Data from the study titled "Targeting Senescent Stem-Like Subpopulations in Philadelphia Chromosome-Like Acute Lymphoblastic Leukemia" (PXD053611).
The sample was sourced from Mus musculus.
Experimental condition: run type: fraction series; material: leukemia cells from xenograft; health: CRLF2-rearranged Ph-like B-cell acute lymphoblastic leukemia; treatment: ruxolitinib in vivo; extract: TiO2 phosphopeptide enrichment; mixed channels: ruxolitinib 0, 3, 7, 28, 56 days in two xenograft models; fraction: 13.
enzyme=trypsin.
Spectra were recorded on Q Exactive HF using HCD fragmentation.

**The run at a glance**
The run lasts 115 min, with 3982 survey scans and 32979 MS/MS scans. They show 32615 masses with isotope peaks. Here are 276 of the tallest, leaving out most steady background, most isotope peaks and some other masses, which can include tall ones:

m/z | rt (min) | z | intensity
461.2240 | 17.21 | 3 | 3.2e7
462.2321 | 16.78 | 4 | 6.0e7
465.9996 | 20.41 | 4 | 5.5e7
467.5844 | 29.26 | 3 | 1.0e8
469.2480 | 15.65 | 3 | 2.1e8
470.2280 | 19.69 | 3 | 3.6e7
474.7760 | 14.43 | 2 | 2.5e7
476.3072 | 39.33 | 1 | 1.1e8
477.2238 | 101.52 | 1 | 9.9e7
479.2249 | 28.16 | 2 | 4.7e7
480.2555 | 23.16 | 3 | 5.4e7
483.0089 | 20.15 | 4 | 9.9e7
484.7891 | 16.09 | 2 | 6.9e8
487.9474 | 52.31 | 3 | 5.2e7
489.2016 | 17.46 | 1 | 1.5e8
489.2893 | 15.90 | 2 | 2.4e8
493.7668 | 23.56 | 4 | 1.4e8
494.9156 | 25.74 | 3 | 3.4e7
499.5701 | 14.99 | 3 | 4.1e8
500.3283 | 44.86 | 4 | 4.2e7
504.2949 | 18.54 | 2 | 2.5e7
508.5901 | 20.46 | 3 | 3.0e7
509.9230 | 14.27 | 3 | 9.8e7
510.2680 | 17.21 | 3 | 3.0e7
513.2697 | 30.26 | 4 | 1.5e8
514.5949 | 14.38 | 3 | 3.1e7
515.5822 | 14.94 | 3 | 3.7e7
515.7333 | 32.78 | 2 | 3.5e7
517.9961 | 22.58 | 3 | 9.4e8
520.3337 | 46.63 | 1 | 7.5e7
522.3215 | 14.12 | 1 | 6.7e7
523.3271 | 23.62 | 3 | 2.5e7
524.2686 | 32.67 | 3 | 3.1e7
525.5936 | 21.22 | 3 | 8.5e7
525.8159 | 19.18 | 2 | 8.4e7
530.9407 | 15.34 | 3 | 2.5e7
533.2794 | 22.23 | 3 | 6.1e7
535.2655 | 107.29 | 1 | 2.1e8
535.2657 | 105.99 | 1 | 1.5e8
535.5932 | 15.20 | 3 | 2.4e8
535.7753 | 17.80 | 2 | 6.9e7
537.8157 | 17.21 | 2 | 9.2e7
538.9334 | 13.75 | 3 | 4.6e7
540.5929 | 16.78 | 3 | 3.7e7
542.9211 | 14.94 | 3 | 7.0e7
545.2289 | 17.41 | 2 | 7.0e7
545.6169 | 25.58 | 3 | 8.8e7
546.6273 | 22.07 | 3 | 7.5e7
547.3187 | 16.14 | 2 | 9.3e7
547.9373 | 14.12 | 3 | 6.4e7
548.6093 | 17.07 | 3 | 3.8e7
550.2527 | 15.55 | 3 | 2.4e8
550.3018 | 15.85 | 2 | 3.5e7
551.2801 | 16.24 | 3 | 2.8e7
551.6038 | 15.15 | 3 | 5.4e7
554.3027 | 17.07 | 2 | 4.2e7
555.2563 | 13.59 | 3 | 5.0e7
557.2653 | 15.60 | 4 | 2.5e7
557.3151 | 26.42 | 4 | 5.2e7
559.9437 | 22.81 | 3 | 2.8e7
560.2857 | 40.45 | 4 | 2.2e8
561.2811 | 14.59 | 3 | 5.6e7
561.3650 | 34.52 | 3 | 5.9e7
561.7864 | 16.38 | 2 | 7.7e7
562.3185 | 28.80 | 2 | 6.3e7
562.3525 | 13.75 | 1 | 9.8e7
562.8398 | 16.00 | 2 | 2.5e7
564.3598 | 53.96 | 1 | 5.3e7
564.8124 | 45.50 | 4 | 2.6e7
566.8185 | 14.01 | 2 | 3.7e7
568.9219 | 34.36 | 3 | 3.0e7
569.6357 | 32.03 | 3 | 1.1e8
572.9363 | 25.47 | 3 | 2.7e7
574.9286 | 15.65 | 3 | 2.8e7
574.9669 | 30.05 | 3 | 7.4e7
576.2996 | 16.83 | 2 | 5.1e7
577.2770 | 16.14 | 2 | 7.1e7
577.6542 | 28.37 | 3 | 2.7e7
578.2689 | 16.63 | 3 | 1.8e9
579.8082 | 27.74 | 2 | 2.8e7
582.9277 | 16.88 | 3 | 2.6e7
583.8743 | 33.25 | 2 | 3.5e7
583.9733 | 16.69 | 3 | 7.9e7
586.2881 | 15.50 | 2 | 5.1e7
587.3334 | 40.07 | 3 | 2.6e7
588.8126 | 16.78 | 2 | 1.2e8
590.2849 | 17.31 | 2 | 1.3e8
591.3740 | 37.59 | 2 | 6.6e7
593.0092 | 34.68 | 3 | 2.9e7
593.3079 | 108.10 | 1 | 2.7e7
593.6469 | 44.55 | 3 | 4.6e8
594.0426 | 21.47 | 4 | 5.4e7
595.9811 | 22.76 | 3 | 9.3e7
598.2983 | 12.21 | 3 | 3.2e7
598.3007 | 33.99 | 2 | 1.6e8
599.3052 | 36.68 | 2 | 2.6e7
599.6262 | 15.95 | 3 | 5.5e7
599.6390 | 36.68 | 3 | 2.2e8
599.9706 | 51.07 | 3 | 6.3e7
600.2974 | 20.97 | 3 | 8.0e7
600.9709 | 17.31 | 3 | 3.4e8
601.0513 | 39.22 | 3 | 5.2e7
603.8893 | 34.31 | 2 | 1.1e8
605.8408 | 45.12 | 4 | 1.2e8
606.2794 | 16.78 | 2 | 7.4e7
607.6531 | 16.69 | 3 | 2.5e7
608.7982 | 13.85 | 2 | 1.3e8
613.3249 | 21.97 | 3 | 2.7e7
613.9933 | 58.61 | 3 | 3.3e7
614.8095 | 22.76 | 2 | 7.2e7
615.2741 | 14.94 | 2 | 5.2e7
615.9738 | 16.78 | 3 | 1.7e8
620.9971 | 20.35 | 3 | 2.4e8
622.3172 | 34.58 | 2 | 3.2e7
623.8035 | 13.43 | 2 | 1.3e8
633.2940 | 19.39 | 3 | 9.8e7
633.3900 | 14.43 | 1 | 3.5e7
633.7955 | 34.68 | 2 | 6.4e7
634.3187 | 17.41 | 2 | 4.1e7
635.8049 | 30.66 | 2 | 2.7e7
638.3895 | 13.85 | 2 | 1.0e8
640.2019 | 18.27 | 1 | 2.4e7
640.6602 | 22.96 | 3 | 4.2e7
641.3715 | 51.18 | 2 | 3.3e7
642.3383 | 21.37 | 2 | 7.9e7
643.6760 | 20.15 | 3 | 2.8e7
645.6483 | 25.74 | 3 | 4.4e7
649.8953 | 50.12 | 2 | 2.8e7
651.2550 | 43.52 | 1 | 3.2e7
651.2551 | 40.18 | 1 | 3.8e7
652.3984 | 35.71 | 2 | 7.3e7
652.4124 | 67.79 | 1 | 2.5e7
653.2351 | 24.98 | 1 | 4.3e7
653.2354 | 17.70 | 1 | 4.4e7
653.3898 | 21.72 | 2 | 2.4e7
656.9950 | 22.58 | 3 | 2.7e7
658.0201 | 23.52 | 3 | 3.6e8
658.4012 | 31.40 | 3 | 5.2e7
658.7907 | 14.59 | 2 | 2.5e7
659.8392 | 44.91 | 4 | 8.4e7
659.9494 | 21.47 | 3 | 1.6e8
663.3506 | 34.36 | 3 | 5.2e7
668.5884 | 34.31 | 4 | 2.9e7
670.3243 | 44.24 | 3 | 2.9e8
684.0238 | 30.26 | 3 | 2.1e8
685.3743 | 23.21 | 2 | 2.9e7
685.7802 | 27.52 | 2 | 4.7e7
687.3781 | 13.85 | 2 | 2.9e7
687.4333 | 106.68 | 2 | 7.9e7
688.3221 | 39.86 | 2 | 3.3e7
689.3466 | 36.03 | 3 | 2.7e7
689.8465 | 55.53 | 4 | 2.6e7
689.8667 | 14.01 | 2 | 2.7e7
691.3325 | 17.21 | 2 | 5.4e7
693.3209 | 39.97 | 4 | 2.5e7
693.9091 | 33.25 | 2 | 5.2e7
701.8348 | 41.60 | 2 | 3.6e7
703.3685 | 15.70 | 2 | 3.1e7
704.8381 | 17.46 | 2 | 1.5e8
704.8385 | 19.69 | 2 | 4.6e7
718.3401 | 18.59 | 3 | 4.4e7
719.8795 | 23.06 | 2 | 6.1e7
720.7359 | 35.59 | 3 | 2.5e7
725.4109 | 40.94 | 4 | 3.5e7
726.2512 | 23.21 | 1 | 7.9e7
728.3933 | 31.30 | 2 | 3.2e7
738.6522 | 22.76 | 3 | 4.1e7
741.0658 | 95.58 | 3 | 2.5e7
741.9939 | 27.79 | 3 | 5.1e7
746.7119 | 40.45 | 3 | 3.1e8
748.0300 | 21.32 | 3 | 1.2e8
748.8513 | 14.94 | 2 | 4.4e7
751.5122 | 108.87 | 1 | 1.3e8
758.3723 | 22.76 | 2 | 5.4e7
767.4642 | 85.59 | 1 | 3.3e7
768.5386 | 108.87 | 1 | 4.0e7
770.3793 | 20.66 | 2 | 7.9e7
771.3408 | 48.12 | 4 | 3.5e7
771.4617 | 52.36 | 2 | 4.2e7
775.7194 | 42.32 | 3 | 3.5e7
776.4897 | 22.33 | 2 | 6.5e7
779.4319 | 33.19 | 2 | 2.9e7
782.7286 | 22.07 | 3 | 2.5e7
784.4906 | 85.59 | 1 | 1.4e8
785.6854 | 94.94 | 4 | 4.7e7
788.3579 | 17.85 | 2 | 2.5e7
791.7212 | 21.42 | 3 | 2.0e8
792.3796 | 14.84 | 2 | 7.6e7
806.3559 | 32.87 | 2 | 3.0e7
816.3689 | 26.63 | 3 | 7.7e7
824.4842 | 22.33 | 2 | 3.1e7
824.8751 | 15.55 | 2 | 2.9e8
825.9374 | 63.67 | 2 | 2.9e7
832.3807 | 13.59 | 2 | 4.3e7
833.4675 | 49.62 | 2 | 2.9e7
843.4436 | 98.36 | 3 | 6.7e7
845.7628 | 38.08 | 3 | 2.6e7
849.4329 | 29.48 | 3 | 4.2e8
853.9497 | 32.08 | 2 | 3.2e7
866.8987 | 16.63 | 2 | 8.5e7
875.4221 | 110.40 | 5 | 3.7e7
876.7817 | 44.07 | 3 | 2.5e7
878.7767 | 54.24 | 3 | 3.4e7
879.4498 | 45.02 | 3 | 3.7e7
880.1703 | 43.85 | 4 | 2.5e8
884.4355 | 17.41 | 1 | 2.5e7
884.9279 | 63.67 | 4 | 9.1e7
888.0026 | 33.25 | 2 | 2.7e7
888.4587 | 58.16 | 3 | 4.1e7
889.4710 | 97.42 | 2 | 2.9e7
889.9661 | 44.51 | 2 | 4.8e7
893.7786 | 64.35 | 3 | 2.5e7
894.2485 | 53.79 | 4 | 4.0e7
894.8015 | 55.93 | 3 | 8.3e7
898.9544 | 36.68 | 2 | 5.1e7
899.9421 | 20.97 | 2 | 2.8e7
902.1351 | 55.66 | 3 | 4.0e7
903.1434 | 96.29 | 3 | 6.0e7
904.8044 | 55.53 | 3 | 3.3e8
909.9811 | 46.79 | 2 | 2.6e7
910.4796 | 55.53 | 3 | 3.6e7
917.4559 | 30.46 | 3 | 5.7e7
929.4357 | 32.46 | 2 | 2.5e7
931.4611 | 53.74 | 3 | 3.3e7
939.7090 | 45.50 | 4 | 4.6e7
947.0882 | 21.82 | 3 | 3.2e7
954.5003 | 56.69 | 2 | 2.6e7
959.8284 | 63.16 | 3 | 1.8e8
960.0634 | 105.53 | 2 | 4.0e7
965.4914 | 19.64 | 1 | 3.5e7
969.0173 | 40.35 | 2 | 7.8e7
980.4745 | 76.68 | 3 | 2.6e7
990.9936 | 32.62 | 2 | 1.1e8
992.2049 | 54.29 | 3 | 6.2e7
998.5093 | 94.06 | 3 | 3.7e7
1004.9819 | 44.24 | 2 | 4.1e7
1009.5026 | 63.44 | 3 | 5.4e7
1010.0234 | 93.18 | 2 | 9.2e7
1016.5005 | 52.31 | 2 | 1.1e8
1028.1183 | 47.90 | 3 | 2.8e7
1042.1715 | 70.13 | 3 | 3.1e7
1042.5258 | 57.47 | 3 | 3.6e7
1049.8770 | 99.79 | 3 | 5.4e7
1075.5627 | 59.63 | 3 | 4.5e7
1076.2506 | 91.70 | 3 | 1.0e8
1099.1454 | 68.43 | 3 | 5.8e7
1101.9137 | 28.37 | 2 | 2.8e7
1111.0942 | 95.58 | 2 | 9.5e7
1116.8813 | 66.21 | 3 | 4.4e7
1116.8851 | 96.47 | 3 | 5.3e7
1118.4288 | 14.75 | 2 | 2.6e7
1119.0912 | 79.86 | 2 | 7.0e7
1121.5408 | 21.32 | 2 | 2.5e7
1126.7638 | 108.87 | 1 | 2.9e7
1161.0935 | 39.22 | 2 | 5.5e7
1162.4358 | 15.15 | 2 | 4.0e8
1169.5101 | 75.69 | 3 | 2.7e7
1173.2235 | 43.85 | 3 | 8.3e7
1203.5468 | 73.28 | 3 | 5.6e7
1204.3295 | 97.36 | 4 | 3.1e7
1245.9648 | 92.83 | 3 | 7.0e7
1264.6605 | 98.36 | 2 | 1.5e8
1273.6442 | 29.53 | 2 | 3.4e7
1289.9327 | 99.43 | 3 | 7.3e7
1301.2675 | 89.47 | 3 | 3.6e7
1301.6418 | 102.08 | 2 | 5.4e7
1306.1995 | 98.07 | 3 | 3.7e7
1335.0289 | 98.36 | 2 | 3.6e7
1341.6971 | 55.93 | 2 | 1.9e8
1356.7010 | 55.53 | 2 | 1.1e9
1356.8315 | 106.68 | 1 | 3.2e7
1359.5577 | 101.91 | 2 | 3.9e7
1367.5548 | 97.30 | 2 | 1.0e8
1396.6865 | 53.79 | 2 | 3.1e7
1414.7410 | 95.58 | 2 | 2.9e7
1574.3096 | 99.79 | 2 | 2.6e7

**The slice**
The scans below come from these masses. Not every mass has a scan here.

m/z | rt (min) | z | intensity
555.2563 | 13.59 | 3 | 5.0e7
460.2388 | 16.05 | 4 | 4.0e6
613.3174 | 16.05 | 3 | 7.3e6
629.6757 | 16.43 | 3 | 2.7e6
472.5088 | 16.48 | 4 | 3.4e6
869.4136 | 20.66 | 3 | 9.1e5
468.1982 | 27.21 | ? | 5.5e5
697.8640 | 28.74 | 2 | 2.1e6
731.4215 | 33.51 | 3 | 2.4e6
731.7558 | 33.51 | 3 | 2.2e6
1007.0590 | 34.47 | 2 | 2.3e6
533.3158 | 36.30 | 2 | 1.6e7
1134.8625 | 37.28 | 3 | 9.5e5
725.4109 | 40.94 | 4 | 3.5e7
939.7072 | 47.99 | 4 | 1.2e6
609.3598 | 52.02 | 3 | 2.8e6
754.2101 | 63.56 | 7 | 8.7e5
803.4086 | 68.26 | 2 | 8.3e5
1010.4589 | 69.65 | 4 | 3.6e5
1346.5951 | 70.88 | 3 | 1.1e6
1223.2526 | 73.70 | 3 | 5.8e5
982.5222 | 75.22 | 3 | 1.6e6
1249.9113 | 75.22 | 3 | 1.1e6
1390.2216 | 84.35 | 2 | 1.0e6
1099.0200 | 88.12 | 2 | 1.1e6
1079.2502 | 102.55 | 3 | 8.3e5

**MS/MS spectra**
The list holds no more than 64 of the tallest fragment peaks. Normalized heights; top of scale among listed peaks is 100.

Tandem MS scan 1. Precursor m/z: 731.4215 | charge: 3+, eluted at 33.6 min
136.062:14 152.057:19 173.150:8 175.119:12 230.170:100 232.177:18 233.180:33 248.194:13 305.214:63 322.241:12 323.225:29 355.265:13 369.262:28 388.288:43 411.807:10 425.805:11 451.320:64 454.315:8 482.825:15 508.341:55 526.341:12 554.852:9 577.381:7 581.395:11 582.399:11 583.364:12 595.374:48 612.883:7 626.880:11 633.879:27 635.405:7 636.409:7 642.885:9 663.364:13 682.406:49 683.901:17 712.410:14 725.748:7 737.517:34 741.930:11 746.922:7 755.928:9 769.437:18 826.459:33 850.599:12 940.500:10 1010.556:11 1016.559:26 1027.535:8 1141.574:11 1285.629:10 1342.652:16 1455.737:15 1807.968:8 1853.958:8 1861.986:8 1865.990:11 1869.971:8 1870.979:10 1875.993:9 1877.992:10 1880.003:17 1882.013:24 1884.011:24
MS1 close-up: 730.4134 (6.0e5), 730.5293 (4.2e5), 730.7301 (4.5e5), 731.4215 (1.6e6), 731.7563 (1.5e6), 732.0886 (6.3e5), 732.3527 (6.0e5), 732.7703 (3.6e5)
Proposed sequence: [TMTpro]-K[TMTpro]LGGSGGSNGSSSGK[TMTpro]
Certainty: confident, 99%
Annotated peaks: 305.214 -> intact tag | 369.262 -> b1^2+ | 425.805 -> b2^2+ | 451.320 -> y1 | 454.315 -> b3^2+ | 482.825 -> b4^2+ | 508.341 -> y2 | 526.341 -> b5^2+ | 554.852 -> b6^2+ | 583.364 -> b7^2+ | 595.374 -> y3 | 626.880 -> b8^2+ | 682.406 -> y4 | 683.901 -> b9^2+ | 712.410 -> b10^2+ | 725.748 -> precursor-NH3^3+ | 737.517 -> b1 | 746.922 -> b11-H2O^2+ | 755.928 -> b11^2+ | 769.437 -> y5 | 826.459 -> y6 | 850.599 -> b2 | 940.500 -> y7 | 1027.535 -> y8 | 1141.574 -> y10 | 1285.629 -> y12 | 1342.652 -> y13 | 1455.737 -> y14

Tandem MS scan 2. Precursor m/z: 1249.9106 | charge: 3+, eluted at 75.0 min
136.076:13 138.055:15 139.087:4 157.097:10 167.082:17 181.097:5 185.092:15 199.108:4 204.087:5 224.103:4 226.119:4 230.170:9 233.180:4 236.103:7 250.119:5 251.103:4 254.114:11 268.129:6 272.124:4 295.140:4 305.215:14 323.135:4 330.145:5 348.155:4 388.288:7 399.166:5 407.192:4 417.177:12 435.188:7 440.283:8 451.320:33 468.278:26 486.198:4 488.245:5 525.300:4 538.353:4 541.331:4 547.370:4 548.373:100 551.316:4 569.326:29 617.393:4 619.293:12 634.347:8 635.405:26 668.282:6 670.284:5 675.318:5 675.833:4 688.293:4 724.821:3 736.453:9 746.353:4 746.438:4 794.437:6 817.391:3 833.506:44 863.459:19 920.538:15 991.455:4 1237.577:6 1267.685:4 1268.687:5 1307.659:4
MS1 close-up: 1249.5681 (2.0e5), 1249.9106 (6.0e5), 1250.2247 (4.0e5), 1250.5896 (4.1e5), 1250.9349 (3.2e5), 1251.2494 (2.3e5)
Proposed sequence: [TMTpro]-YTPQS[Phospho]PTYTPSSPSYS[Phospho]PSSPSYSPTSPK[TMTpro] with an M+1 precursor
Certainty: unlikely, 20%
Could also be: [TMTpro]-YTPQS[Phospho]PTYTPSS[Phospho]PSYSPSSPSYSPTSPK[TMTpro] with an M+1 precursor (unlikely, 15%); [TMTpro]-YTPQS[Phospho]PTYTPSSPSYSPSS[Phospho]PSYSPTSPK[TMTpro] with an M+1 precursor (unlikely, 15%); [TMTpro]-YTPQS[Phospho]PTYT[Phospho]PSSPSYSPSSPSYSPTSPK[TMTpro] with an M+1 precursor (unlikely, 15%); other (unlikely, 35%)
The peaks do not settle the modification site.
Annotated peaks for the leading candidate: 136.076 -> Y immonium | 157.097 -> internal PS-CO | 167.082 -> internal PS-H2O | 181.097 -> internal TP-H2O | 185.092 -> internal PS | 199.108 -> internal TP | 226.119 -> internal PQ | 251.103 -> internal SY | 254.114 -> internal PSS-H2O | 272.124 -> internal PSS | 305.215 -> intact tag | 330.145 -> internal PSY-H2O | 348.155 -> internal PSY | 435.188 -> internal SPSY | 440.283 -> a1 | 451.320 -> y1 | 468.278 -> b1 | 541.331 -> a2 | 548.373 -> y2 | 551.316 -> b2-H2O | 569.326 -> b2 | 617.393 -> y3-H2O | 634.347 -> y9^2+ | 635.405 -> y3 | 736.453 -> y4 | 794.437 -> b4 | 833.506 -> y5 | 863.459 -> b5-H3PO4 | 920.538 -> y6 | 1267.685 -> y9 | 1268.687 -> y9 13C

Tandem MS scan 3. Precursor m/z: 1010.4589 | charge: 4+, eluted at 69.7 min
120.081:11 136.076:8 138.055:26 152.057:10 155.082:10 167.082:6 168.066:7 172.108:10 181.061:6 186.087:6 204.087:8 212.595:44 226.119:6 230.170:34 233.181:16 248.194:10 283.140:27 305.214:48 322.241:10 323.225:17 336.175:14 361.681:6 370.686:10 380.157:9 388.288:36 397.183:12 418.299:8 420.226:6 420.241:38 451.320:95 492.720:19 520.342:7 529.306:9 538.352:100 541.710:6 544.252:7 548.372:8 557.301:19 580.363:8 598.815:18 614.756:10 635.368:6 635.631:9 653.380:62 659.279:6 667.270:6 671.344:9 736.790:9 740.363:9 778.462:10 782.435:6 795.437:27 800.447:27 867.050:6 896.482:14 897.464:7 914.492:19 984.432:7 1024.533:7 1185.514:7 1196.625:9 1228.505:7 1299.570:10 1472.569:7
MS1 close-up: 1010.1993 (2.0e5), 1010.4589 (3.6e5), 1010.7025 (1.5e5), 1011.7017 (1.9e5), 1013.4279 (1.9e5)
Proposed sequence: [TMTpro]-DHNS[Phospho]EDEDEDK[TMTpro]YADDIDM[Oxidation]PGQNFDSK[TMTpro] with an M+1 precursor
Certainty: probable, 90%
Annotated peaks: 120.081 -> F immonium | 136.076 -> Y immonium | 155.082 -> internal PG | 186.087 -> internal GQ | 283.140 -> internal PGQ | 305.214 -> intact tag | 336.175 -> b3^2+ | 370.686 -> b4-H3PO4^2+ | 397.183 -> internal PGQN | 420.241 -> b1 | 451.320 -> y1 | 492.720 -> b6-H3PO4^2+ | 520.342 -> y2-H2O | 529.306 -> a2 | 538.352 -> y2 | 541.710 -> b6^2+ | 544.252 -> internal PGQNF | 557.301 -> b2 | 598.815 -> y8^2+ | 614.756 -> b8-H3PO4^2+ | 635.368 -> y3-H2O | 653.380 -> y3 | 659.279 -> internal PGQNFD | 671.344 -> b3 | 736.790 -> b10-H3PO4^2+ | 740.363 -> b4-H3PO4 | 782.435 -> y4-H2O | 800.447 -> y4 | 896.482 -> y5-H2O | 897.464 -> y5-NH3 | 914.492 -> y5 | 984.432 -> b6-H3PO4 | 1024.533 -> y6-H2O | 1196.625 -> y8 | 1228.505 -> b8-H3PO4 | 1472.569 -> b10-H3PO4

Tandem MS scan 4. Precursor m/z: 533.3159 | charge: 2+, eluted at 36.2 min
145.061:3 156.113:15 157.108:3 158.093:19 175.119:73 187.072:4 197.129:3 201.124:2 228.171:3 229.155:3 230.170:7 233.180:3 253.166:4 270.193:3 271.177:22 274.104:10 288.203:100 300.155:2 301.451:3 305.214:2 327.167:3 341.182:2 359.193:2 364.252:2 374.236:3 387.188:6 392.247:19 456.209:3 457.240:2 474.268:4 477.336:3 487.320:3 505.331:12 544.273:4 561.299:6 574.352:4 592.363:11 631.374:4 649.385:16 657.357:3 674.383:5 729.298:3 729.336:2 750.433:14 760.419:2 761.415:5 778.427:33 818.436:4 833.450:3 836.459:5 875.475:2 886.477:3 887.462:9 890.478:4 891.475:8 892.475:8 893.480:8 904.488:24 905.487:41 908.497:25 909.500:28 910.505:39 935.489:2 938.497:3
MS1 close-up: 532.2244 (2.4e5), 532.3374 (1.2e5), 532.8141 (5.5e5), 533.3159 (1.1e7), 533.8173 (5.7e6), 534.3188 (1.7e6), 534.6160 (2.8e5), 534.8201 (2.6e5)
Proposed sequence: [TMTpro]-SLSGELR
Certainty: probable, 95%
Annotated peaks: 145.061 -> internal SG | 157.108 -> y1-H2O | 158.093 -> y1-NH3 | 175.119 -> y1 | 187.072 -> internal GE | 201.124 -> internal LS | 270.193 -> y2-H2O | 271.177 -> y2-NH3 | 274.104 -> internal SGE | 288.203 -> y2 | 300.155 -> internal GEL | 305.214 -> intact tag | 364.252 -> a1 | 387.188 -> internal LSGE | 392.247 -> b1 | 457.240 -> y4-NH3 | 474.268 -> y4 | 477.336 -> a2 | 487.320 -> b2-H2O | 505.331 -> b2 | 544.273 -> y5-NH3 | 561.299 -> y5 | 574.352 -> b3-H2O | 592.363 -> b3 | 631.374 -> b4-H2O | 649.385 -> b4 | 657.357 -> y6-NH3 | 674.383 -> y6 | 750.433 -> a5 | 760.419 -> b5-H2O | 778.427 -> b5

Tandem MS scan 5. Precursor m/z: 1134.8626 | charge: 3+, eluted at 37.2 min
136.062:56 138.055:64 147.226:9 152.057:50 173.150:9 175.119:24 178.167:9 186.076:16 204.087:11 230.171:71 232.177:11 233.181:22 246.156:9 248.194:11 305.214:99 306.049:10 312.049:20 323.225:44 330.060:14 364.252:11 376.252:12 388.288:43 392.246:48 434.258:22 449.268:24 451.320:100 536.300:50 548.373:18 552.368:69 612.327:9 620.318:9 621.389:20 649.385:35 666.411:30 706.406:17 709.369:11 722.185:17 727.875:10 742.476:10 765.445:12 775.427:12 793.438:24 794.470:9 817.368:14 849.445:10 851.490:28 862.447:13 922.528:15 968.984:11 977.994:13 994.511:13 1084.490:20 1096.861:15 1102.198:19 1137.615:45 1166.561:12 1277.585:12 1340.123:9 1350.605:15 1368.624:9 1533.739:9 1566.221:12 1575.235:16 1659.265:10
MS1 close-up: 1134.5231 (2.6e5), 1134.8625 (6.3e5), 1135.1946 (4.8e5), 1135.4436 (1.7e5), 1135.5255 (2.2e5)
Proposed sequence: [TMTpro]-SGSLGSSNGDSDTEREVS[Phospho]DSQAGQNTK[TMTpro] with an M+1 precursor
Certainty: likely, 75%
Could also be: [TMTpro]-SGSLGSSNGDS[Phospho]DTEREVSDSQAGQNTK[TMTpro] with an M+1 precursor (unlikely, 15%); [TMTpro]-SGSLGSSNGDSDT[Phospho]EREVSDSQAGQNTK[TMTpro] with an M+1 precursor (unlikely, 5%)
The peaks do not settle the modification site.
Annotated peaks for the leading candidate: 305.214 -> intact tag | 364.252 -> a1 | 392.246 -> b1 | 449.268 -> b2 | 451.320 -> y1 | 536.300 -> b3 | 552.368 -> y2 | 621.389 -> a4 | 649.385 -> b4 | 666.411 -> y3 | 706.406 -> b5 | 765.445 -> a6 | 775.427 -> b6-H2O | 793.438 -> b6 | 794.470 -> y4 | 851.490 -> y5 | 922.528 -> y6 | 994.511 -> b8 | 1137.615 -> y8 | 1166.561 -> b10 | 1350.605 -> b12-H2O | 1368.624 -> b12

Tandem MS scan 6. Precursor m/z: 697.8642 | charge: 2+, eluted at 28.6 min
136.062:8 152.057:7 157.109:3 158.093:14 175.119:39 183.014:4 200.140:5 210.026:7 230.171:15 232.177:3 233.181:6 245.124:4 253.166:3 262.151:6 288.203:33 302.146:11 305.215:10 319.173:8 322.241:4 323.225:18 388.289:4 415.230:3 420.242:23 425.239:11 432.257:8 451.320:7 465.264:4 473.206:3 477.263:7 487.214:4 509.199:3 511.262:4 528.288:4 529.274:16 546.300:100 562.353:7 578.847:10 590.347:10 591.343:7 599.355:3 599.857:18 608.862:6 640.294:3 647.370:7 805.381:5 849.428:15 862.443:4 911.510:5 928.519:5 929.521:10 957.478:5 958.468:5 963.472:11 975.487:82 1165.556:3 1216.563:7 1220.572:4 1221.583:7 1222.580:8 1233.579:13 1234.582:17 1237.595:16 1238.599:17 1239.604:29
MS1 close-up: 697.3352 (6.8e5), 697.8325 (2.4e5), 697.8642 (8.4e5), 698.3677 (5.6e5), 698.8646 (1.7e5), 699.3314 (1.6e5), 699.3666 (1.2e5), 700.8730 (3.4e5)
Proposed sequence: [TMTpro]-DGLGSDNIGSR
Certainty: confident, 99%
Annotated peaks: 157.109 -> y1-H2O | 158.093 -> y1-NH3 | 175.119 -> y1 | 245.124 -> y2-NH3 | 262.151 -> y2 | 302.146 -> y3-NH3 | 305.215 -> intact tag | 319.173 -> y3 | 415.230 -> y4-NH3 | 420.242 -> b1 | 432.257 -> y4 | 477.263 -> b2 | 528.288 -> y5-H2O | 529.274 -> y5-NH3 | 546.300 -> y5 | 562.353 -> a3 | 590.347 -> b3 | 647.370 -> b4 | 805.381 -> y8 | 849.428 -> b6 | 957.478 -> y10-H2O | 958.468 -> y10-NH3 | 963.472 -> b7 | 975.487 -> y10

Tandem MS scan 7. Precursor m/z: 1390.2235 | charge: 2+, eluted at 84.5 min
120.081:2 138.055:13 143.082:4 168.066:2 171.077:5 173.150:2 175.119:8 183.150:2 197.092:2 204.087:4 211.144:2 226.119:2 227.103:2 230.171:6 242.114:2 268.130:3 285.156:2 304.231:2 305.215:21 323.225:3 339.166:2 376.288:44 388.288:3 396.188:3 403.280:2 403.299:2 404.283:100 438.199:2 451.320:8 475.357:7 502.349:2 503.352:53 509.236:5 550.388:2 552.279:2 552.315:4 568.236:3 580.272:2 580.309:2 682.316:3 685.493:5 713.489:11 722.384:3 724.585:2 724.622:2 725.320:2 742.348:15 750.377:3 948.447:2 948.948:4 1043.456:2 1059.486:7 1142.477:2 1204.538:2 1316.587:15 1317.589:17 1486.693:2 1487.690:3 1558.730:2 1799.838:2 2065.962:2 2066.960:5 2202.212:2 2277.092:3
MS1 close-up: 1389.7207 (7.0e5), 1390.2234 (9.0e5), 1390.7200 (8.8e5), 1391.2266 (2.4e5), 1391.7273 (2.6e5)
Proposed sequence: unassigned

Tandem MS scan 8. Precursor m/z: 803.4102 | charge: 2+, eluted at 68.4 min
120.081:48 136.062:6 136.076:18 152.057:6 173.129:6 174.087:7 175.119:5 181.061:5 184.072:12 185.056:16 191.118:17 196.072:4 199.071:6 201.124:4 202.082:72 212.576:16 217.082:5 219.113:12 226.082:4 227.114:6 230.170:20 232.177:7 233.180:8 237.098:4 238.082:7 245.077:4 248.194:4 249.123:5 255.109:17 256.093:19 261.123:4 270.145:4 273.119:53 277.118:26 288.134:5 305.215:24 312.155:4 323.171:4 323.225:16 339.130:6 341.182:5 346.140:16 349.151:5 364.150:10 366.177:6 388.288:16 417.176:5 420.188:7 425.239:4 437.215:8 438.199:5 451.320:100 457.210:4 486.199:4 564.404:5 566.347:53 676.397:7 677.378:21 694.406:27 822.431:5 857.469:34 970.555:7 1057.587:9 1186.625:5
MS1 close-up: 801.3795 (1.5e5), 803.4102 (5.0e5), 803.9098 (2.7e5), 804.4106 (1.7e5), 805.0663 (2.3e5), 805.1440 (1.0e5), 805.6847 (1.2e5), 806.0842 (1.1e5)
Proposed sequence: NSAFESLYQDK[TMTpro]
Certainty: confident, 99%
Annotated peaks: 120.081 -> F immonium | 136.076 -> Y immonium | 173.129 -> internal SL-CO | 174.087 -> a2 | 184.072 -> b2-H2O | 185.056 -> b2-NH3 | 191.118 -> internal AF-CO | 199.071 -> internal ES-H2O | 201.124 -> internal SL | 202.082 -> b2 | 217.082 -> internal ES | 219.113 -> internal AF | 249.123 -> internal FE-CO | 255.109 -> b3-H2O | 256.093 -> b3-NH3 | 273.119 -> b3 | 277.118 -> internal FE | 305.215 -> intact tag | 346.140 -> internal FES-H2O | 364.150 -> internal FES | 420.188 -> b4 | 451.320 -> y1 | 566.347 -> y2 | 676.397 -> y3-H2O | 677.378 -> y3-NH3 | 694.406 -> y3 | 857.469 -> y4 | 970.555 -> y5 | 1057.587 -> y6 | 1186.625 -> y7

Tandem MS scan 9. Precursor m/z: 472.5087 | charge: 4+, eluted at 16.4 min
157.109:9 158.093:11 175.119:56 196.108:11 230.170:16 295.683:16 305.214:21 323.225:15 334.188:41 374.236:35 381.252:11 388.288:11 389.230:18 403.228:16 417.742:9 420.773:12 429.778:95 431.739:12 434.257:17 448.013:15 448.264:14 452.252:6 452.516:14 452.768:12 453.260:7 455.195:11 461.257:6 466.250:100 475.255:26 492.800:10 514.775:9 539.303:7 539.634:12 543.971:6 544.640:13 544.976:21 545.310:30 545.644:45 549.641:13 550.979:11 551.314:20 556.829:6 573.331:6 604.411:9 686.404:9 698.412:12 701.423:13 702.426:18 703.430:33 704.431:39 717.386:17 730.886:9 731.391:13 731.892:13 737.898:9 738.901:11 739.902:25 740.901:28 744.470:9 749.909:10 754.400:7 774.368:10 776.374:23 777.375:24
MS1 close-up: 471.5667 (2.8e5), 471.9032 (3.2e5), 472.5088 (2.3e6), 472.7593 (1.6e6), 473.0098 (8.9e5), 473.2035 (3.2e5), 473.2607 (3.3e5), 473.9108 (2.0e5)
Proposed sequence: [TMTpro]-ERSGAGS[Phospho]PPGK[TMTpro]R
Certainty: confident, 99%
Annotated peaks: 157.109 -> y1-H2O | 158.093 -> y1-NH3 | 175.119 -> y1 | 295.683 -> b2^2+ | 305.214 -> intact tag | 381.252 -> y4^2+ | 403.228 -> b5^2+ | 429.778 -> y5^2+ | 431.739 -> b6^2+ | 434.257 -> b1 | 448.013 -> precursor-H3PO4^4+ | 448.264 -> precursor-H3PO4^4+ 13C | 466.250 -> b7-H3PO4^2+ | 492.800 -> y7-H3PO4^2+ | 514.775 -> b8-H3PO4^2+ | 556.829 -> y9-H3PO4^2+ | 573.331 -> b2-NH3 | 717.386 -> b4-NH3 | 744.470 -> y4-NH3

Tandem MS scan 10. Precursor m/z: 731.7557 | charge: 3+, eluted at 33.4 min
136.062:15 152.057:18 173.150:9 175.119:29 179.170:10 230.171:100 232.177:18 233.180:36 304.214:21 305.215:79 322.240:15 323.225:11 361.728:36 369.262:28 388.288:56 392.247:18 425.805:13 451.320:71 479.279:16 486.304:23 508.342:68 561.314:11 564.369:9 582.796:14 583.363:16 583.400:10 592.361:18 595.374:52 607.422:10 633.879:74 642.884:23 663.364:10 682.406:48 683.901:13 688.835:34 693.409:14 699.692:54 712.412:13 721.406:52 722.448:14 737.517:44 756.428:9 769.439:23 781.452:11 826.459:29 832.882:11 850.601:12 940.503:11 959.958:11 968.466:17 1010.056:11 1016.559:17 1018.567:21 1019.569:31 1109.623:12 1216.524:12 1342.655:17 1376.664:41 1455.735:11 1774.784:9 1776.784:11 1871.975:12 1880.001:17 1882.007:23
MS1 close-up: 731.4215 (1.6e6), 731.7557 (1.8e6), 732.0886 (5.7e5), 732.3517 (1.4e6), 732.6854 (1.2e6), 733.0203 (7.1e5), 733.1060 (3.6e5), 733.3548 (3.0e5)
Proposed sequence: [TMTpro]-K[TMTpro]LGGSGGSNGSSSGK[TMTpro] with an M+1 precursor
Certainty: confident, 99%
Annotated peaks: 305.215 -> intact tag | 369.262 -> b1^2+ | 425.805 -> b2^2+ | 451.320 -> y1 | 508.342 -> y2 | 583.363 -> b7^2+ | 595.374 -> y3 | 682.406 -> y4 | 683.901 -> b9^2+ | 712.412 -> b10^2+ | 737.517 -> b1 | 769.439 -> y5 | 826.459 -> y6 | 850.601 -> b2 | 940.503 -> y7 | 1342.655 -> y13 | 1455.735 -> y14

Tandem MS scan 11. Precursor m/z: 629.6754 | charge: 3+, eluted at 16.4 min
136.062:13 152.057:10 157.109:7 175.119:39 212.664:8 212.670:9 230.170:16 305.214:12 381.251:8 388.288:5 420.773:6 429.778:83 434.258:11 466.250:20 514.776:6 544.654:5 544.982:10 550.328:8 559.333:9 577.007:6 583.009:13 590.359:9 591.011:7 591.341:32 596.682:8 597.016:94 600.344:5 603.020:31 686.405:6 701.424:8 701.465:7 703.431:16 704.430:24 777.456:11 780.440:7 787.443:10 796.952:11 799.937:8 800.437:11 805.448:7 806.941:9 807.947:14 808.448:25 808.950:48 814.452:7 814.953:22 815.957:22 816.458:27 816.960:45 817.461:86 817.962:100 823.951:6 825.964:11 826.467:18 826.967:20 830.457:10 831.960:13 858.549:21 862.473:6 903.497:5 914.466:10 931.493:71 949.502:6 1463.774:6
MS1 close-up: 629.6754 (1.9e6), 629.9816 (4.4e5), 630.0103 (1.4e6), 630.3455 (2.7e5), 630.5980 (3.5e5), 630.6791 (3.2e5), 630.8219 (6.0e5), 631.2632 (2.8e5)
Same neutral mass as scan 9, in a different charge state and at about the same time. The peaks in common include scan 9's b1, y1, y4^2+ and y5^2+.
Proposed sequence: [TMTpro]-ERSGAGS[Phospho]PPGK[TMTpro]R
Certainty: confident, 99%
Annotated peaks: 157.109 -> y1-H2O | 175.119 -> y1 | 305.214 -> intact tag | 381.251 -> y4^2+ | 429.778 -> y5^2+ | 434.258 -> b1 | 466.250 -> b7-H3PO4^2+ | 514.776 -> b8-H3PO4^2+ | 590.359 -> b2 | 597.016 -> precursor-H3PO4^3+ | 600.344 -> y10-H3PO4^2+ | 777.456 -> a5 | 787.443 -> b5-H2O | 805.448 -> b5 | 858.549 -> y5 | 862.473 -> b6 | 931.493 -> b7-H3PO4

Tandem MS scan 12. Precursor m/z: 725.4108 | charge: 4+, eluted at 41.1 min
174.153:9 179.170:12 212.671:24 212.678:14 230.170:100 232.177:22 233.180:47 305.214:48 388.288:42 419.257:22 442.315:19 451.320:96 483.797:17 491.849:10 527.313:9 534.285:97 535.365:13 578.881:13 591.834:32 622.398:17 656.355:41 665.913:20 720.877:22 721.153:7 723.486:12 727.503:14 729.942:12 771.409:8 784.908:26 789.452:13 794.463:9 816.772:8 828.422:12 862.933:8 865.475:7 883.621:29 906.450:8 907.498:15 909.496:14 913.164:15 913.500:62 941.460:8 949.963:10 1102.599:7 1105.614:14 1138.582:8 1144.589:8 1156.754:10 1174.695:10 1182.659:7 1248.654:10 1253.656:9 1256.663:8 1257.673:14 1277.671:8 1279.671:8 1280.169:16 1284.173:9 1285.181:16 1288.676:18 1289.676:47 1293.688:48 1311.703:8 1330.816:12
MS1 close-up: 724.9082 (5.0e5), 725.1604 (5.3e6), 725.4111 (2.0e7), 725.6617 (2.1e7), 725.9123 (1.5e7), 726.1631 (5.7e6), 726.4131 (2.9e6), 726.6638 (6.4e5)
Proposed sequence: [TMTpro]-NEK[TMTpro]SEEEQ[Deamidated]SSASVK[TMTpro]K[TMTpro] with an M+1 precursor
Certainty: unlikely, 35%
Could also be: [TMTpro]-NEK[TMTpro]SEEEQSSASVK[TMTpro]K[TMTpro] with an M+2 precursor (unlikely, 5%); [TMTpro]-N[Deamidated]EK[TMTpro]SEEEQSSASVK[TMTpro]K[TMTpro] with an M+1 precursor (unlikely, 5%); other (possible, 55%)
Deamidation and a 13C precursor both add about 1 Da.
Annotated peaks for the leading candidate: 305.214 -> intact tag | 419.257 -> b1 | 442.315 -> y2^2+ | 451.320 -> y1 | 491.849 -> y3^2+ | 535.365 -> y4^2+ | 883.621 -> y2 | 906.450 -> b11-NH3^2+ | 949.963 -> b12-NH3^2+

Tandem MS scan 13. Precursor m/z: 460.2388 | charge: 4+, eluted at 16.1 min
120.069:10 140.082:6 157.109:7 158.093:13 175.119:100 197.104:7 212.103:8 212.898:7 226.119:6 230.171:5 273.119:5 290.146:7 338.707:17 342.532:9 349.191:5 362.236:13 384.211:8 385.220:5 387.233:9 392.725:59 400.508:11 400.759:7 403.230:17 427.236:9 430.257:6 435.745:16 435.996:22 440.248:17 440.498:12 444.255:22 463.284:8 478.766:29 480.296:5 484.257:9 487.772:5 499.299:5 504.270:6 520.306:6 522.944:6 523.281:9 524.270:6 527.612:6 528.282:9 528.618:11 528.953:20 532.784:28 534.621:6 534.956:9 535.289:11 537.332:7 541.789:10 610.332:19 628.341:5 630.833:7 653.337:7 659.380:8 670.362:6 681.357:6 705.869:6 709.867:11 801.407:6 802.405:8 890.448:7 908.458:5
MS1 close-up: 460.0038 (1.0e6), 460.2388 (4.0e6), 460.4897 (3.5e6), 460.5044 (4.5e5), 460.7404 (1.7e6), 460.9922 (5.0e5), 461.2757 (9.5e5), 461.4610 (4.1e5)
Proposed sequence: [TMTpro]-GTGRPNS[Phospho]PQRLDR
Certainty: confident, 99%
Annotated peaks: 157.109 -> y1-H2O | 158.093 -> y1-NH3 | 175.119 -> y1 | 212.103 -> internal PN | 226.119 -> internal PQ | 273.119 -> y2-NH3 | 290.146 -> y2 | 338.707 -> b4^2+ | 362.236 -> b1 | 384.211 -> y6-NH3^2+ | 385.220 -> y3-H2O | 387.233 -> b5^2+ | 392.725 -> y6^2+ | 403.230 -> y3 | 427.236 -> y7-H3PO4^2+ | 435.745 -> precursor-H3PO4^4+ | 435.996 -> precursor-H3PO4^4+ 13C | 444.255 -> b6^2+ | 463.284 -> b2 | 478.766 -> b7-H3PO4^2+ | 484.257 -> y8-H3PO4^2+ | 520.306 -> b3 | 532.784 -> y9-H3PO4^2+ | 610.332 -> internal PQRLD | 659.380 -> b4-NH3 | 670.362 -> y5-NH3

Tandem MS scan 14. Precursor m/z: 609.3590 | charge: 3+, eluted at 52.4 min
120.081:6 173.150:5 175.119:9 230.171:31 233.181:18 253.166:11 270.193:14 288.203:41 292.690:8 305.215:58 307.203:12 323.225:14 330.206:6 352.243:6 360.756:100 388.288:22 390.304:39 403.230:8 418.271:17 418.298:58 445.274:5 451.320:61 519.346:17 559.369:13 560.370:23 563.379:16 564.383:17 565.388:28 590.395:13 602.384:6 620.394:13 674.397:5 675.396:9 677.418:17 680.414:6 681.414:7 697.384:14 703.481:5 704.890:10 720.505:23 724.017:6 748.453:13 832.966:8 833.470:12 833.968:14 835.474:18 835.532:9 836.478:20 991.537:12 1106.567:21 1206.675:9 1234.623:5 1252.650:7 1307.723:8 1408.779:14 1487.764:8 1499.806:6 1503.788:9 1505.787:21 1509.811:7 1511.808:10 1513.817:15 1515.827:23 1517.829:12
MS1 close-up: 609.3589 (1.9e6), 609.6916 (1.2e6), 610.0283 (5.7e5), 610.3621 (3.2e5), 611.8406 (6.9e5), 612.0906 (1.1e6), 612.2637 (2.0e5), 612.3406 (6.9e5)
Proposed sequence: [TMTpro]-ITTGAQDDLRK[TMTpro]
Certainty: confident, 99%
Annotated peaks: 270.193 -> internal LR | 305.215 -> intact tag | 352.243 -> y3-NH3^2+ | 360.756 -> y3^2+ | 390.304 -> a1 | 418.271 -> y4^2+ | 418.298 -> b1 | 451.320 -> y1 | 519.346 -> b2 | 590.395 -> y2-NH3 | 602.384 -> b3-H2O | 620.394 -> b3 | 677.418 -> b4 | 703.481 -> y3-NH3 | 704.890 -> y10^2+ | 720.505 -> y3 | 748.453 -> b5 | 835.532 -> y4 | 991.537 -> b7 | 1106.567 -> b8 | 1206.675 -> y8 | 1307.723 -> y9 | 1408.779 -> y10

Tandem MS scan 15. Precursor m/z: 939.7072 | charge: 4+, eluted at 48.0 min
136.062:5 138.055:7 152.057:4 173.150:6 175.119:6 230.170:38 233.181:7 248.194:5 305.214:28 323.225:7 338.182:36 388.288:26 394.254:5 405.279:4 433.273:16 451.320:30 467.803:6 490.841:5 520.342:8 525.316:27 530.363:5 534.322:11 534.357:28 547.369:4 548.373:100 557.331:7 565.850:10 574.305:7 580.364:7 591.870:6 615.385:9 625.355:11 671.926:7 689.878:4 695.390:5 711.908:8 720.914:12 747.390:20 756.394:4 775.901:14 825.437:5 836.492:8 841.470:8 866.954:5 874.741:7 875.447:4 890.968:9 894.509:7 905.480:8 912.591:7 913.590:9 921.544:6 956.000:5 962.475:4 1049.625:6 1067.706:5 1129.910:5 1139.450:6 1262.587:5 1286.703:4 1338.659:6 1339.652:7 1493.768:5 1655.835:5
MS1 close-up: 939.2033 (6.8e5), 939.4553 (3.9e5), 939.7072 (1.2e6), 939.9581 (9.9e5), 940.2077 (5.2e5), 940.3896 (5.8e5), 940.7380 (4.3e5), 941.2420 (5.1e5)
Proposed sequence: [TMTpro]-QK[TMTpro]S[Phospho]DAEEDGVTGS[Phospho]QDEEDSK[TMTpro]PK[TMTpro]
Certainty: probable, 90%
Could also be: [TMTpro]-QK[TMTpro]S[Phospho]DAEEDGVT[Phospho]GSQDEEDSK[TMTpro]PK[TMTpro] (unlikely, 5%)
The peaks do not settle the modification site.
Annotated peaks for the leading candidate: 305.214 -> intact tag | 405.279 -> a1 | 433.273 -> b1 | 451.320 -> y1 | 467.803 -> b3-H3PO4^2+ | 490.841 -> y3^2+ | 520.342 -> internal SK[TMTpro] | 525.316 -> b4-H3PO4^2+ | 530.363 -> y2-H2O | 534.357 -> y4^2+ | 548.373 -> y2 | 574.305 -> b4^2+ | 591.870 -> y5^2+ | 625.355 -> b6-H3PO4^2+ | 689.878 -> b7-H3PO4^2+ | 711.908 -> y7-H2O^2+ | 720.914 -> y7^2+ | 747.390 -> b8-H3PO4^2+ | 775.901 -> b9-H3PO4^2+ | 825.437 -> b10-H3PO4^2+ | 905.480 -> y11-H3PO4^2+ | 956.000 -> y12-H3PO4^2+ | 1049.625 -> b4-H3PO4 | 1067.706 -> y4 | 1493.768 -> b8-H3PO4

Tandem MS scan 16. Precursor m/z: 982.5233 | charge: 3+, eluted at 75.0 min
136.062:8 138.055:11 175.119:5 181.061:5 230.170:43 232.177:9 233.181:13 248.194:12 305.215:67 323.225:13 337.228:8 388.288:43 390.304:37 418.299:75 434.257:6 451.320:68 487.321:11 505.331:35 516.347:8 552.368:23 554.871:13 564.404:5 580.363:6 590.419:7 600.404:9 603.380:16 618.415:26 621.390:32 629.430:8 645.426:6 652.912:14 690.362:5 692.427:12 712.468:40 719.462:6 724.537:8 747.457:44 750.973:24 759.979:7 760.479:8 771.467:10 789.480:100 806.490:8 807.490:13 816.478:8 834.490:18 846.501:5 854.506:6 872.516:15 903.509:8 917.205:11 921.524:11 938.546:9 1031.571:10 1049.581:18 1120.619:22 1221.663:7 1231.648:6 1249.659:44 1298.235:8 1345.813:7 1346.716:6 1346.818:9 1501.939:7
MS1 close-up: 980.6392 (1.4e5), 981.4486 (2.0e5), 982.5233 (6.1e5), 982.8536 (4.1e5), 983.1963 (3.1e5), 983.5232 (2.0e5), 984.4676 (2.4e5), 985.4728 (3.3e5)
Proposed sequence: [TMTpro]-ISLESSQAEPVK[TMTpro]T[Phospho]PAS[Phospho]TK[TMTpro]
Certainty: confident, 98%
Annotated peaks: 305.215 -> intact tag | 390.304 -> a1 | 418.299 -> b1 | 451.320 -> y1 | 487.321 -> b2-H2O | 505.331 -> b2 | 552.368 -> y2 | 590.419 -> a3 | 600.404 -> b3-H2O | 618.415 -> b3 | 621.390 -> y3-H3PO4 | 629.430 -> internal PVK[TMTpro] | 692.427 -> y4-H3PO4 | 719.462 -> a4 | 747.457 -> b4 | 789.480 -> y5-H3PO4 | 806.490 -> a5 | 816.478 -> b5-H2O | 834.490 -> b5 | 903.509 -> b6-H2O | 921.524 -> b6 | 1031.571 -> b7-H2O | 1049.581 -> b7 | 1120.619 -> b8 | 1221.663 -> a9 | 1231.648 -> b9-H2O | 1249.659 -> b9 | 1346.716 -> b10

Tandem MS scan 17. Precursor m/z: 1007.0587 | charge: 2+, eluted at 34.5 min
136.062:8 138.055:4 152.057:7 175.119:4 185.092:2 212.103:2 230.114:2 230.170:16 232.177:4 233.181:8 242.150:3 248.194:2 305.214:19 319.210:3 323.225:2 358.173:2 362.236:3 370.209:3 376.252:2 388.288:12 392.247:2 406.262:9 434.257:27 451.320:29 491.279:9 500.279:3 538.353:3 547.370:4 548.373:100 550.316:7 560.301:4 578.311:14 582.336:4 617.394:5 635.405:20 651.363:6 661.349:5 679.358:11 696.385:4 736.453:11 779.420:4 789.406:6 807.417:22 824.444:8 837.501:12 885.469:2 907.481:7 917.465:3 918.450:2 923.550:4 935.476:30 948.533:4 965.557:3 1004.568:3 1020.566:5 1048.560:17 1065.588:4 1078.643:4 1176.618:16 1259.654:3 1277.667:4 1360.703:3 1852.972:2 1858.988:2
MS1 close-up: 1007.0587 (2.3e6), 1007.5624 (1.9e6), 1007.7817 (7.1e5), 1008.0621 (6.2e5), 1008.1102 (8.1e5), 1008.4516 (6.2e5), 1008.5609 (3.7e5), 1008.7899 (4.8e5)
Proposed sequence: no peptide assigned

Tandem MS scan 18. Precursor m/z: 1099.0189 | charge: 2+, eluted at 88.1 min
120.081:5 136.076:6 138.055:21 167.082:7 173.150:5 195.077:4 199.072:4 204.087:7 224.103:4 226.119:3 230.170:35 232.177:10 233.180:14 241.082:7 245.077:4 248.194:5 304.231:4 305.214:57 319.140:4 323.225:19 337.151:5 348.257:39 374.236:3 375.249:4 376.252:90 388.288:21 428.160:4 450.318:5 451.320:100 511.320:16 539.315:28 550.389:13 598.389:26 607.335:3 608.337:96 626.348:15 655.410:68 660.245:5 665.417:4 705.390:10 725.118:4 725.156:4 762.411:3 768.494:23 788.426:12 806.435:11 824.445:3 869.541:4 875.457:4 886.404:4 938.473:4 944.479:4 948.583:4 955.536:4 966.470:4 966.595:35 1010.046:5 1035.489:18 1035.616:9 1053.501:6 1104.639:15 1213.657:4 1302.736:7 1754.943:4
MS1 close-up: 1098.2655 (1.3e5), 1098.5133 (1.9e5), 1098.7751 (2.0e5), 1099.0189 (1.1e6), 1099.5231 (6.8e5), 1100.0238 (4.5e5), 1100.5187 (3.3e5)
Proposed sequence: [TMTpro]-AYS[Phospho]PTC[Carbamidomethyl]S[Phospho]PTLGFK[TMTpro]
Certainty: possible, 60%
Could also be: [TMTpro]-AYSPT[Phospho]C[Carbamidomethyl]S[Phospho]PTLGFK[TMTpro] (unlikely, 35%)
The peaks do not settle the modification site.
Annotated peaks for the leading candidate: 120.081 -> F immonium | 136.076 -> Y immonium | 305.214 -> intact tag | 348.257 -> a1 | 376.252 -> b1 | 451.320 -> y1 | 511.320 -> a2 | 539.315 -> b2 | 598.389 -> y2 | 608.337 -> b3-H3PO4 | 655.410 -> y3 | 705.390 -> b4-H3PO4 | 768.494 -> y4 | 806.435 -> b5-H3PO4 | 869.541 -> y5 | 886.404 -> b5-H2O | 948.583 -> y6-H2O | 966.470 -> b6-H3PO4 | 966.595 -> y6 | 1035.616 -> y7-H3PO4

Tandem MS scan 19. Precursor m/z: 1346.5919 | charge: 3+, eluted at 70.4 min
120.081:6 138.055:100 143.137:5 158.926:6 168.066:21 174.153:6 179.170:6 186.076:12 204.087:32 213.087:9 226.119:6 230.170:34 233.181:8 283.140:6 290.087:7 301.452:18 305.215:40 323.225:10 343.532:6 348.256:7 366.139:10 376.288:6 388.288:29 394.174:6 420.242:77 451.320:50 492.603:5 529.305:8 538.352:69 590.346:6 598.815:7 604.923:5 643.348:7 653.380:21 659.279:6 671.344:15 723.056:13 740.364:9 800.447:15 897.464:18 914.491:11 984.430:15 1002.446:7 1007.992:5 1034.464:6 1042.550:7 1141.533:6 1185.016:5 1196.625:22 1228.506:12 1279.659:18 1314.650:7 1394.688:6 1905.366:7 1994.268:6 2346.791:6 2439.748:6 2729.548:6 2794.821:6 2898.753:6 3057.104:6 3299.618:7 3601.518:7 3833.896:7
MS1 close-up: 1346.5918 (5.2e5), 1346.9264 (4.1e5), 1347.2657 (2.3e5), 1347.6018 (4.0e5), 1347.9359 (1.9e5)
Proposed sequence: [TMTpro]-DHNS[Phospho]EDEDEDK[TMTpro]YADDIDM[Oxidation]PGQNFDSK[TMTpro]
Certainty: confident, 99%
Annotated peaks: 120.081 -> F immonium | 283.140 -> internal PGQ | 305.215 -> intact tag | 420.242 -> b1 | 451.320 -> y1 | 529.305 -> a2 | 538.352 -> y2 | 598.815 -> y8^2+ | 643.348 -> a3 | 653.380 -> y3 | 659.279 -> internal PGQNFD | 671.344 -> b3 | 740.364 -> b4-H3PO4 | 800.447 -> y4 | 897.464 -> y5-NH3 | 914.491 -> y5 | 984.430 -> b6-H3PO4 | 1042.550 -> y6 | 1185.016 -> b15-H3PO4^2+ | 1196.625 -> y8 | 1228.506 -> b8-H3PO4 | 1279.659 -> y9-CH4SO | 1394.688 -> y10-CH4SO | 3601.518 -> y25-NH3

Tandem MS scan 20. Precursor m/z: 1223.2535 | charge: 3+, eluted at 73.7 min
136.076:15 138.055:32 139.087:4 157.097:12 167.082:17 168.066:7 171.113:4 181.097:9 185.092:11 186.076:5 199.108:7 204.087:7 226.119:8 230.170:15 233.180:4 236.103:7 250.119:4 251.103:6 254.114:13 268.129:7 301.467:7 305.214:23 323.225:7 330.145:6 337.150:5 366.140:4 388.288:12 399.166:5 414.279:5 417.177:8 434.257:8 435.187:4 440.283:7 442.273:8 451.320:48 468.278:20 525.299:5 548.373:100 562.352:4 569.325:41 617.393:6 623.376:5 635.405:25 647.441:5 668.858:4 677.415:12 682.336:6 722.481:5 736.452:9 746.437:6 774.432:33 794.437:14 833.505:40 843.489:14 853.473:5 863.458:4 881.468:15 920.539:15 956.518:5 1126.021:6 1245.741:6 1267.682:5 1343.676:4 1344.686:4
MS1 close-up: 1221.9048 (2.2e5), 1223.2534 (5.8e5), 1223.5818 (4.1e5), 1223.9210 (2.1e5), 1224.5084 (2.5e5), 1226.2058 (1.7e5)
Proposed sequence: [TMTpro]-YTPQSPTYTPSSPSYSPSS[Phospho]PSYSPTSPK[TMTpro] with an M+1 precursor
Certainty: unlikely, 30%
Could also be: [TMTpro]-YTPQSPTYTPSS[Phospho]PSYSPSSPSYSPTSPK[TMTpro] with an M+1 precursor (unlikely, 20%); [TMTpro]-YTPQSPTYTPSSPSYS[Phospho]PSSPSYSPTSPK[TMTpro] with an M+1 precursor (unlikely, 20%); [TMTpro]-YTPQSPTYTPS[Phospho]SPSYSPSSPSYSPTSPK[TMTpro] with an M+1 precursor (unlikely, 5%); other (unlikely, 25%)
The peaks do not settle the modification site.
Annotated peaks for the leading candidate: 136.076 -> Y immonium | 157.097 -> internal SP-CO | 167.082 -> internal SP-H2O | 171.113 -> internal TP-CO | 181.097 -> internal TP-H2O | 185.092 -> internal SP | 199.108 -> internal TP | 226.119 -> internal PQ | 251.103 -> internal SY | 305.214 -> intact tag | 435.187 -> internal SPSY | 440.283 -> a1 | 451.320 -> y1 | 468.278 -> b1 | 548.373 -> y2 | 569.325 -> b2 | 617.393 -> y3-H2O | 635.405 -> y3 | 668.858 -> y10-H3PO4^2+ | 736.452 -> y4 | 794.437 -> b4 | 833.505 -> y5 | 853.473 -> a5 | 863.458 -> b5-H2O | 881.468 -> b5 | 920.539 -> y6 | 1267.682 -> y9 | 1343.676 -> b9 | 1344.686 -> b9 13C

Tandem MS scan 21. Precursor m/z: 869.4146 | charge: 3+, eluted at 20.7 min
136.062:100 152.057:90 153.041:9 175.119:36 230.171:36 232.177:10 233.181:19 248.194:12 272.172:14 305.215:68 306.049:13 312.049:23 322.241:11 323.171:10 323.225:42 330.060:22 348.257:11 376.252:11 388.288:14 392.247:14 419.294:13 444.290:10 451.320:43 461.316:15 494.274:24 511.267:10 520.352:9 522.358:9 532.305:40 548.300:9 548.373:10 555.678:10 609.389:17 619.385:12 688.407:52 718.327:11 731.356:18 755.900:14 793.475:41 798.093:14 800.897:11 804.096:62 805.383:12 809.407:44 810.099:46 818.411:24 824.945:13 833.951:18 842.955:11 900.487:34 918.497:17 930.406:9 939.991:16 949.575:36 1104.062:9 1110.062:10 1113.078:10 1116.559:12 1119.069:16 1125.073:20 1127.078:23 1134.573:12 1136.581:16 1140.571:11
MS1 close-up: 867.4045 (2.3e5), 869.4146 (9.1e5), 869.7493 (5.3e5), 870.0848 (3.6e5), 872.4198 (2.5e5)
Proposed sequence: [TMTpro]-RSAS[Phospho]PDYNRTNS[Phospho]PSSAK[TMTpro]
Certainty: likely, 65%
Could also be: [TMTpro]-RSAS[Phospho]PDYNRT[Phospho]NSPSSAK[TMTpro] (unlikely, 10%); [TMTpro]-RSASPDY[Phospho]NRTNS[Phospho]PSSAK[TMTpro] (unlikely, 5%); [TMTpro]-RSAS[Phospho]PDYNRTNSPS[Phospho]SAK[TMTpro] (unlikely, 5%)
The peaks do not settle the modification site.
Annotated peaks for the leading candidate: 305.215 -> intact tag | 451.320 -> y1 | 461.316 -> b1 | 520.352 -> a2 | 522.358 -> y2 | 609.389 -> y3 | 619.385 -> b3 | 688.407 -> b4-H3PO4 | 755.900 -> y11-H3PO4^2+ | 793.475 -> y5 | 900.487 -> b6-H3PO4

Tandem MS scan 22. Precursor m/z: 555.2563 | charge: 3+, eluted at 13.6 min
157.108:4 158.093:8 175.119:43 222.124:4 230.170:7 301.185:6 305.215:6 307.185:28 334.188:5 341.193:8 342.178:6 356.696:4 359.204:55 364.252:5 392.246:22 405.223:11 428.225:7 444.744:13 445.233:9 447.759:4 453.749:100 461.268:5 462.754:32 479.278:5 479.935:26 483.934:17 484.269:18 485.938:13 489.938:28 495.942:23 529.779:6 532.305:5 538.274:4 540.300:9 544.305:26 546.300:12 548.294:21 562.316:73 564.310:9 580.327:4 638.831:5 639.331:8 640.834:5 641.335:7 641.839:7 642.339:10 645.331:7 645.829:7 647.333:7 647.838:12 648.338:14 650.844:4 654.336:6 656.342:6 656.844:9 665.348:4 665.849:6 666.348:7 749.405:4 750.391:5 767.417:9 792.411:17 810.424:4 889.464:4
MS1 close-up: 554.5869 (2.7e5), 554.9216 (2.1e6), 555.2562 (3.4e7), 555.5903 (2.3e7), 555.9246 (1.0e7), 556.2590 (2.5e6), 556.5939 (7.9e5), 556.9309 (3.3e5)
Proposed sequence: [TMTpro]-SSSSRSSSNHS[Phospho]R with an M+1 precursor
Certainty: unlikely, 15%
Could also be: [TMTpro]-SSSSRSSS[Phospho]NHSR with an M+1 precursor (unlikely, 15%); [TMTpro]-SSSSRS[Phospho]SSNHSR with an M+1 precursor (unlikely, 10%); [TMTpro]-SSSSRSS[Phospho]SNHSR with an M+1 precursor (unlikely, 5%); other (possible, 55%)
The peaks do not settle the modification site.
Annotated peaks for the leading candidate: 157.108 -> y1-H2O | 158.093 -> y1-NH3 | 175.119 -> y1 | 305.215 -> intact tag | 364.252 -> a1 | 392.246 -> b1 | 405.223 -> b5^2+ | 461.268 -> b2-H2O | 479.278 -> b2 | 548.294 -> b3-H2O | 792.411 -> b5-NH3

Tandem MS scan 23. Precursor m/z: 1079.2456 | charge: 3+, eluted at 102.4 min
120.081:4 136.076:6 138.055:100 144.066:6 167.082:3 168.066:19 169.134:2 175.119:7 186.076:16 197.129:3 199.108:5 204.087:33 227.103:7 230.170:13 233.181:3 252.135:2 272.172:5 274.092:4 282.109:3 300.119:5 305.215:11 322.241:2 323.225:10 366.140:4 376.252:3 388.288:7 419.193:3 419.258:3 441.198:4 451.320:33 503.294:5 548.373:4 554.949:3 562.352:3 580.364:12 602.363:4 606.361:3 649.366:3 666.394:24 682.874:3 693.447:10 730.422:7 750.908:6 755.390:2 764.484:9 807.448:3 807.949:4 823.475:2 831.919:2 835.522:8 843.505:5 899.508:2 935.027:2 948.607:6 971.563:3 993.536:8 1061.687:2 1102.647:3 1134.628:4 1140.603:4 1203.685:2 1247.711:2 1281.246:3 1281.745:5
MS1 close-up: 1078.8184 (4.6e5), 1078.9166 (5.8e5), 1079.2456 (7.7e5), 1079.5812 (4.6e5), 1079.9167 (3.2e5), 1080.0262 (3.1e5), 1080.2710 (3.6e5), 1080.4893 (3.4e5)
Proposed sequence: no peptide assigned

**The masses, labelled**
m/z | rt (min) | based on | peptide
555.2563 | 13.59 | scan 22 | [TMTpro]-SSSSRSSSNHS[Phospho]R with an M+1 precursor (only a guess)
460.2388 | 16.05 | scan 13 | [TMTpro]-GTGRPNS[Phospho]PQRLDR
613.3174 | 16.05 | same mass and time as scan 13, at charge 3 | [TMTpro]-GTGRPNS[Phospho]PQRLDR
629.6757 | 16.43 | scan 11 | [TMTpro]-ERSGAGS[Phospho]PPGK[TMTpro]R
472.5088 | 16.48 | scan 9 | [TMTpro]-ERSGAGS[Phospho]PPGK[TMTpro]R
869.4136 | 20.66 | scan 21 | [TMTpro]-RSAS[Phospho]PDYNRTNS[Phospho]PSSAK[TMTpro] (site uncertain)
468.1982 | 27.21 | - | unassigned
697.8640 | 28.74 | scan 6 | [TMTpro]-DGLGSDNIGSR
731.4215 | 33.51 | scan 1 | [TMTpro]-K[TMTpro]LGGSGGSNGSSSGK[TMTpro]
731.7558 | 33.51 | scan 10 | [TMTpro]-K[TMTpro]LGGSGGSNGSSSGK[TMTpro] with an M+1 precursor
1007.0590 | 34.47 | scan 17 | unassigned
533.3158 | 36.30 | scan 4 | [TMTpro]-SLSGELR
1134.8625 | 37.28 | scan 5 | [TMTpro]-SGSLGSSNGDSDTEREVS[Phospho]DSQAGQNTK[TMTpro] with an M+1 precursor (site uncertain)
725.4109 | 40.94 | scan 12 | [TMTpro]-NEK[TMTpro]SEEEQ[Deamidated]SSASVK[TMTpro]K[TMTpro] with an M+1 precursor (only a guess)
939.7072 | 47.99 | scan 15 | [TMTpro]-QK[TMTpro]S[Phospho]DAEEDGVTGS[Phospho]QDEEDSK[TMTpro]PK[TMTpro] (site uncertain)
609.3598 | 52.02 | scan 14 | [TMTpro]-ITTGAQDDLRK[TMTpro]
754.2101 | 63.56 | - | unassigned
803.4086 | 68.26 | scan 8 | NSAFESLYQDK[TMTpro]
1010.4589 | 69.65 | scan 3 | [TMTpro]-DHNS[Phospho]EDEDEDK[TMTpro]YADDIDM[Oxidation]PGQNFDSK[TMTpro] with an M+1 precursor
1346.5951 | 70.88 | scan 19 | [TMTpro]-DHNS[Phospho]EDEDEDK[TMTpro]YADDIDM[Oxidation]PGQNFDSK[TMTpro]
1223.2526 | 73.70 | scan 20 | [TMTpro]-YTPQSPTYTPSSPSYSPSS[Phospho]PSYSPTSPK[TMTpro] with an M+1 precursor (only a guess)
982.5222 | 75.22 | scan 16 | [TMTpro]-ISLESSQAEPVK[TMTpro]T[Phospho]PAS[Phospho]TK[TMTpro]
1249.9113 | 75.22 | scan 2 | [TMTpro]-YTPQS[Phospho]PTYTPSSPSYS[Phospho]PSSPSYSPTSPK[TMTpro] with an M+1 precursor (only a guess)
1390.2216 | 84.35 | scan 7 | unassigned
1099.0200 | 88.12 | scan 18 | [TMTpro]-AYS[Phospho]PTC[Carbamidomethyl]S[Phospho]PTLGFK[TMTpro] (site uncertain)
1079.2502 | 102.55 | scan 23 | unassigned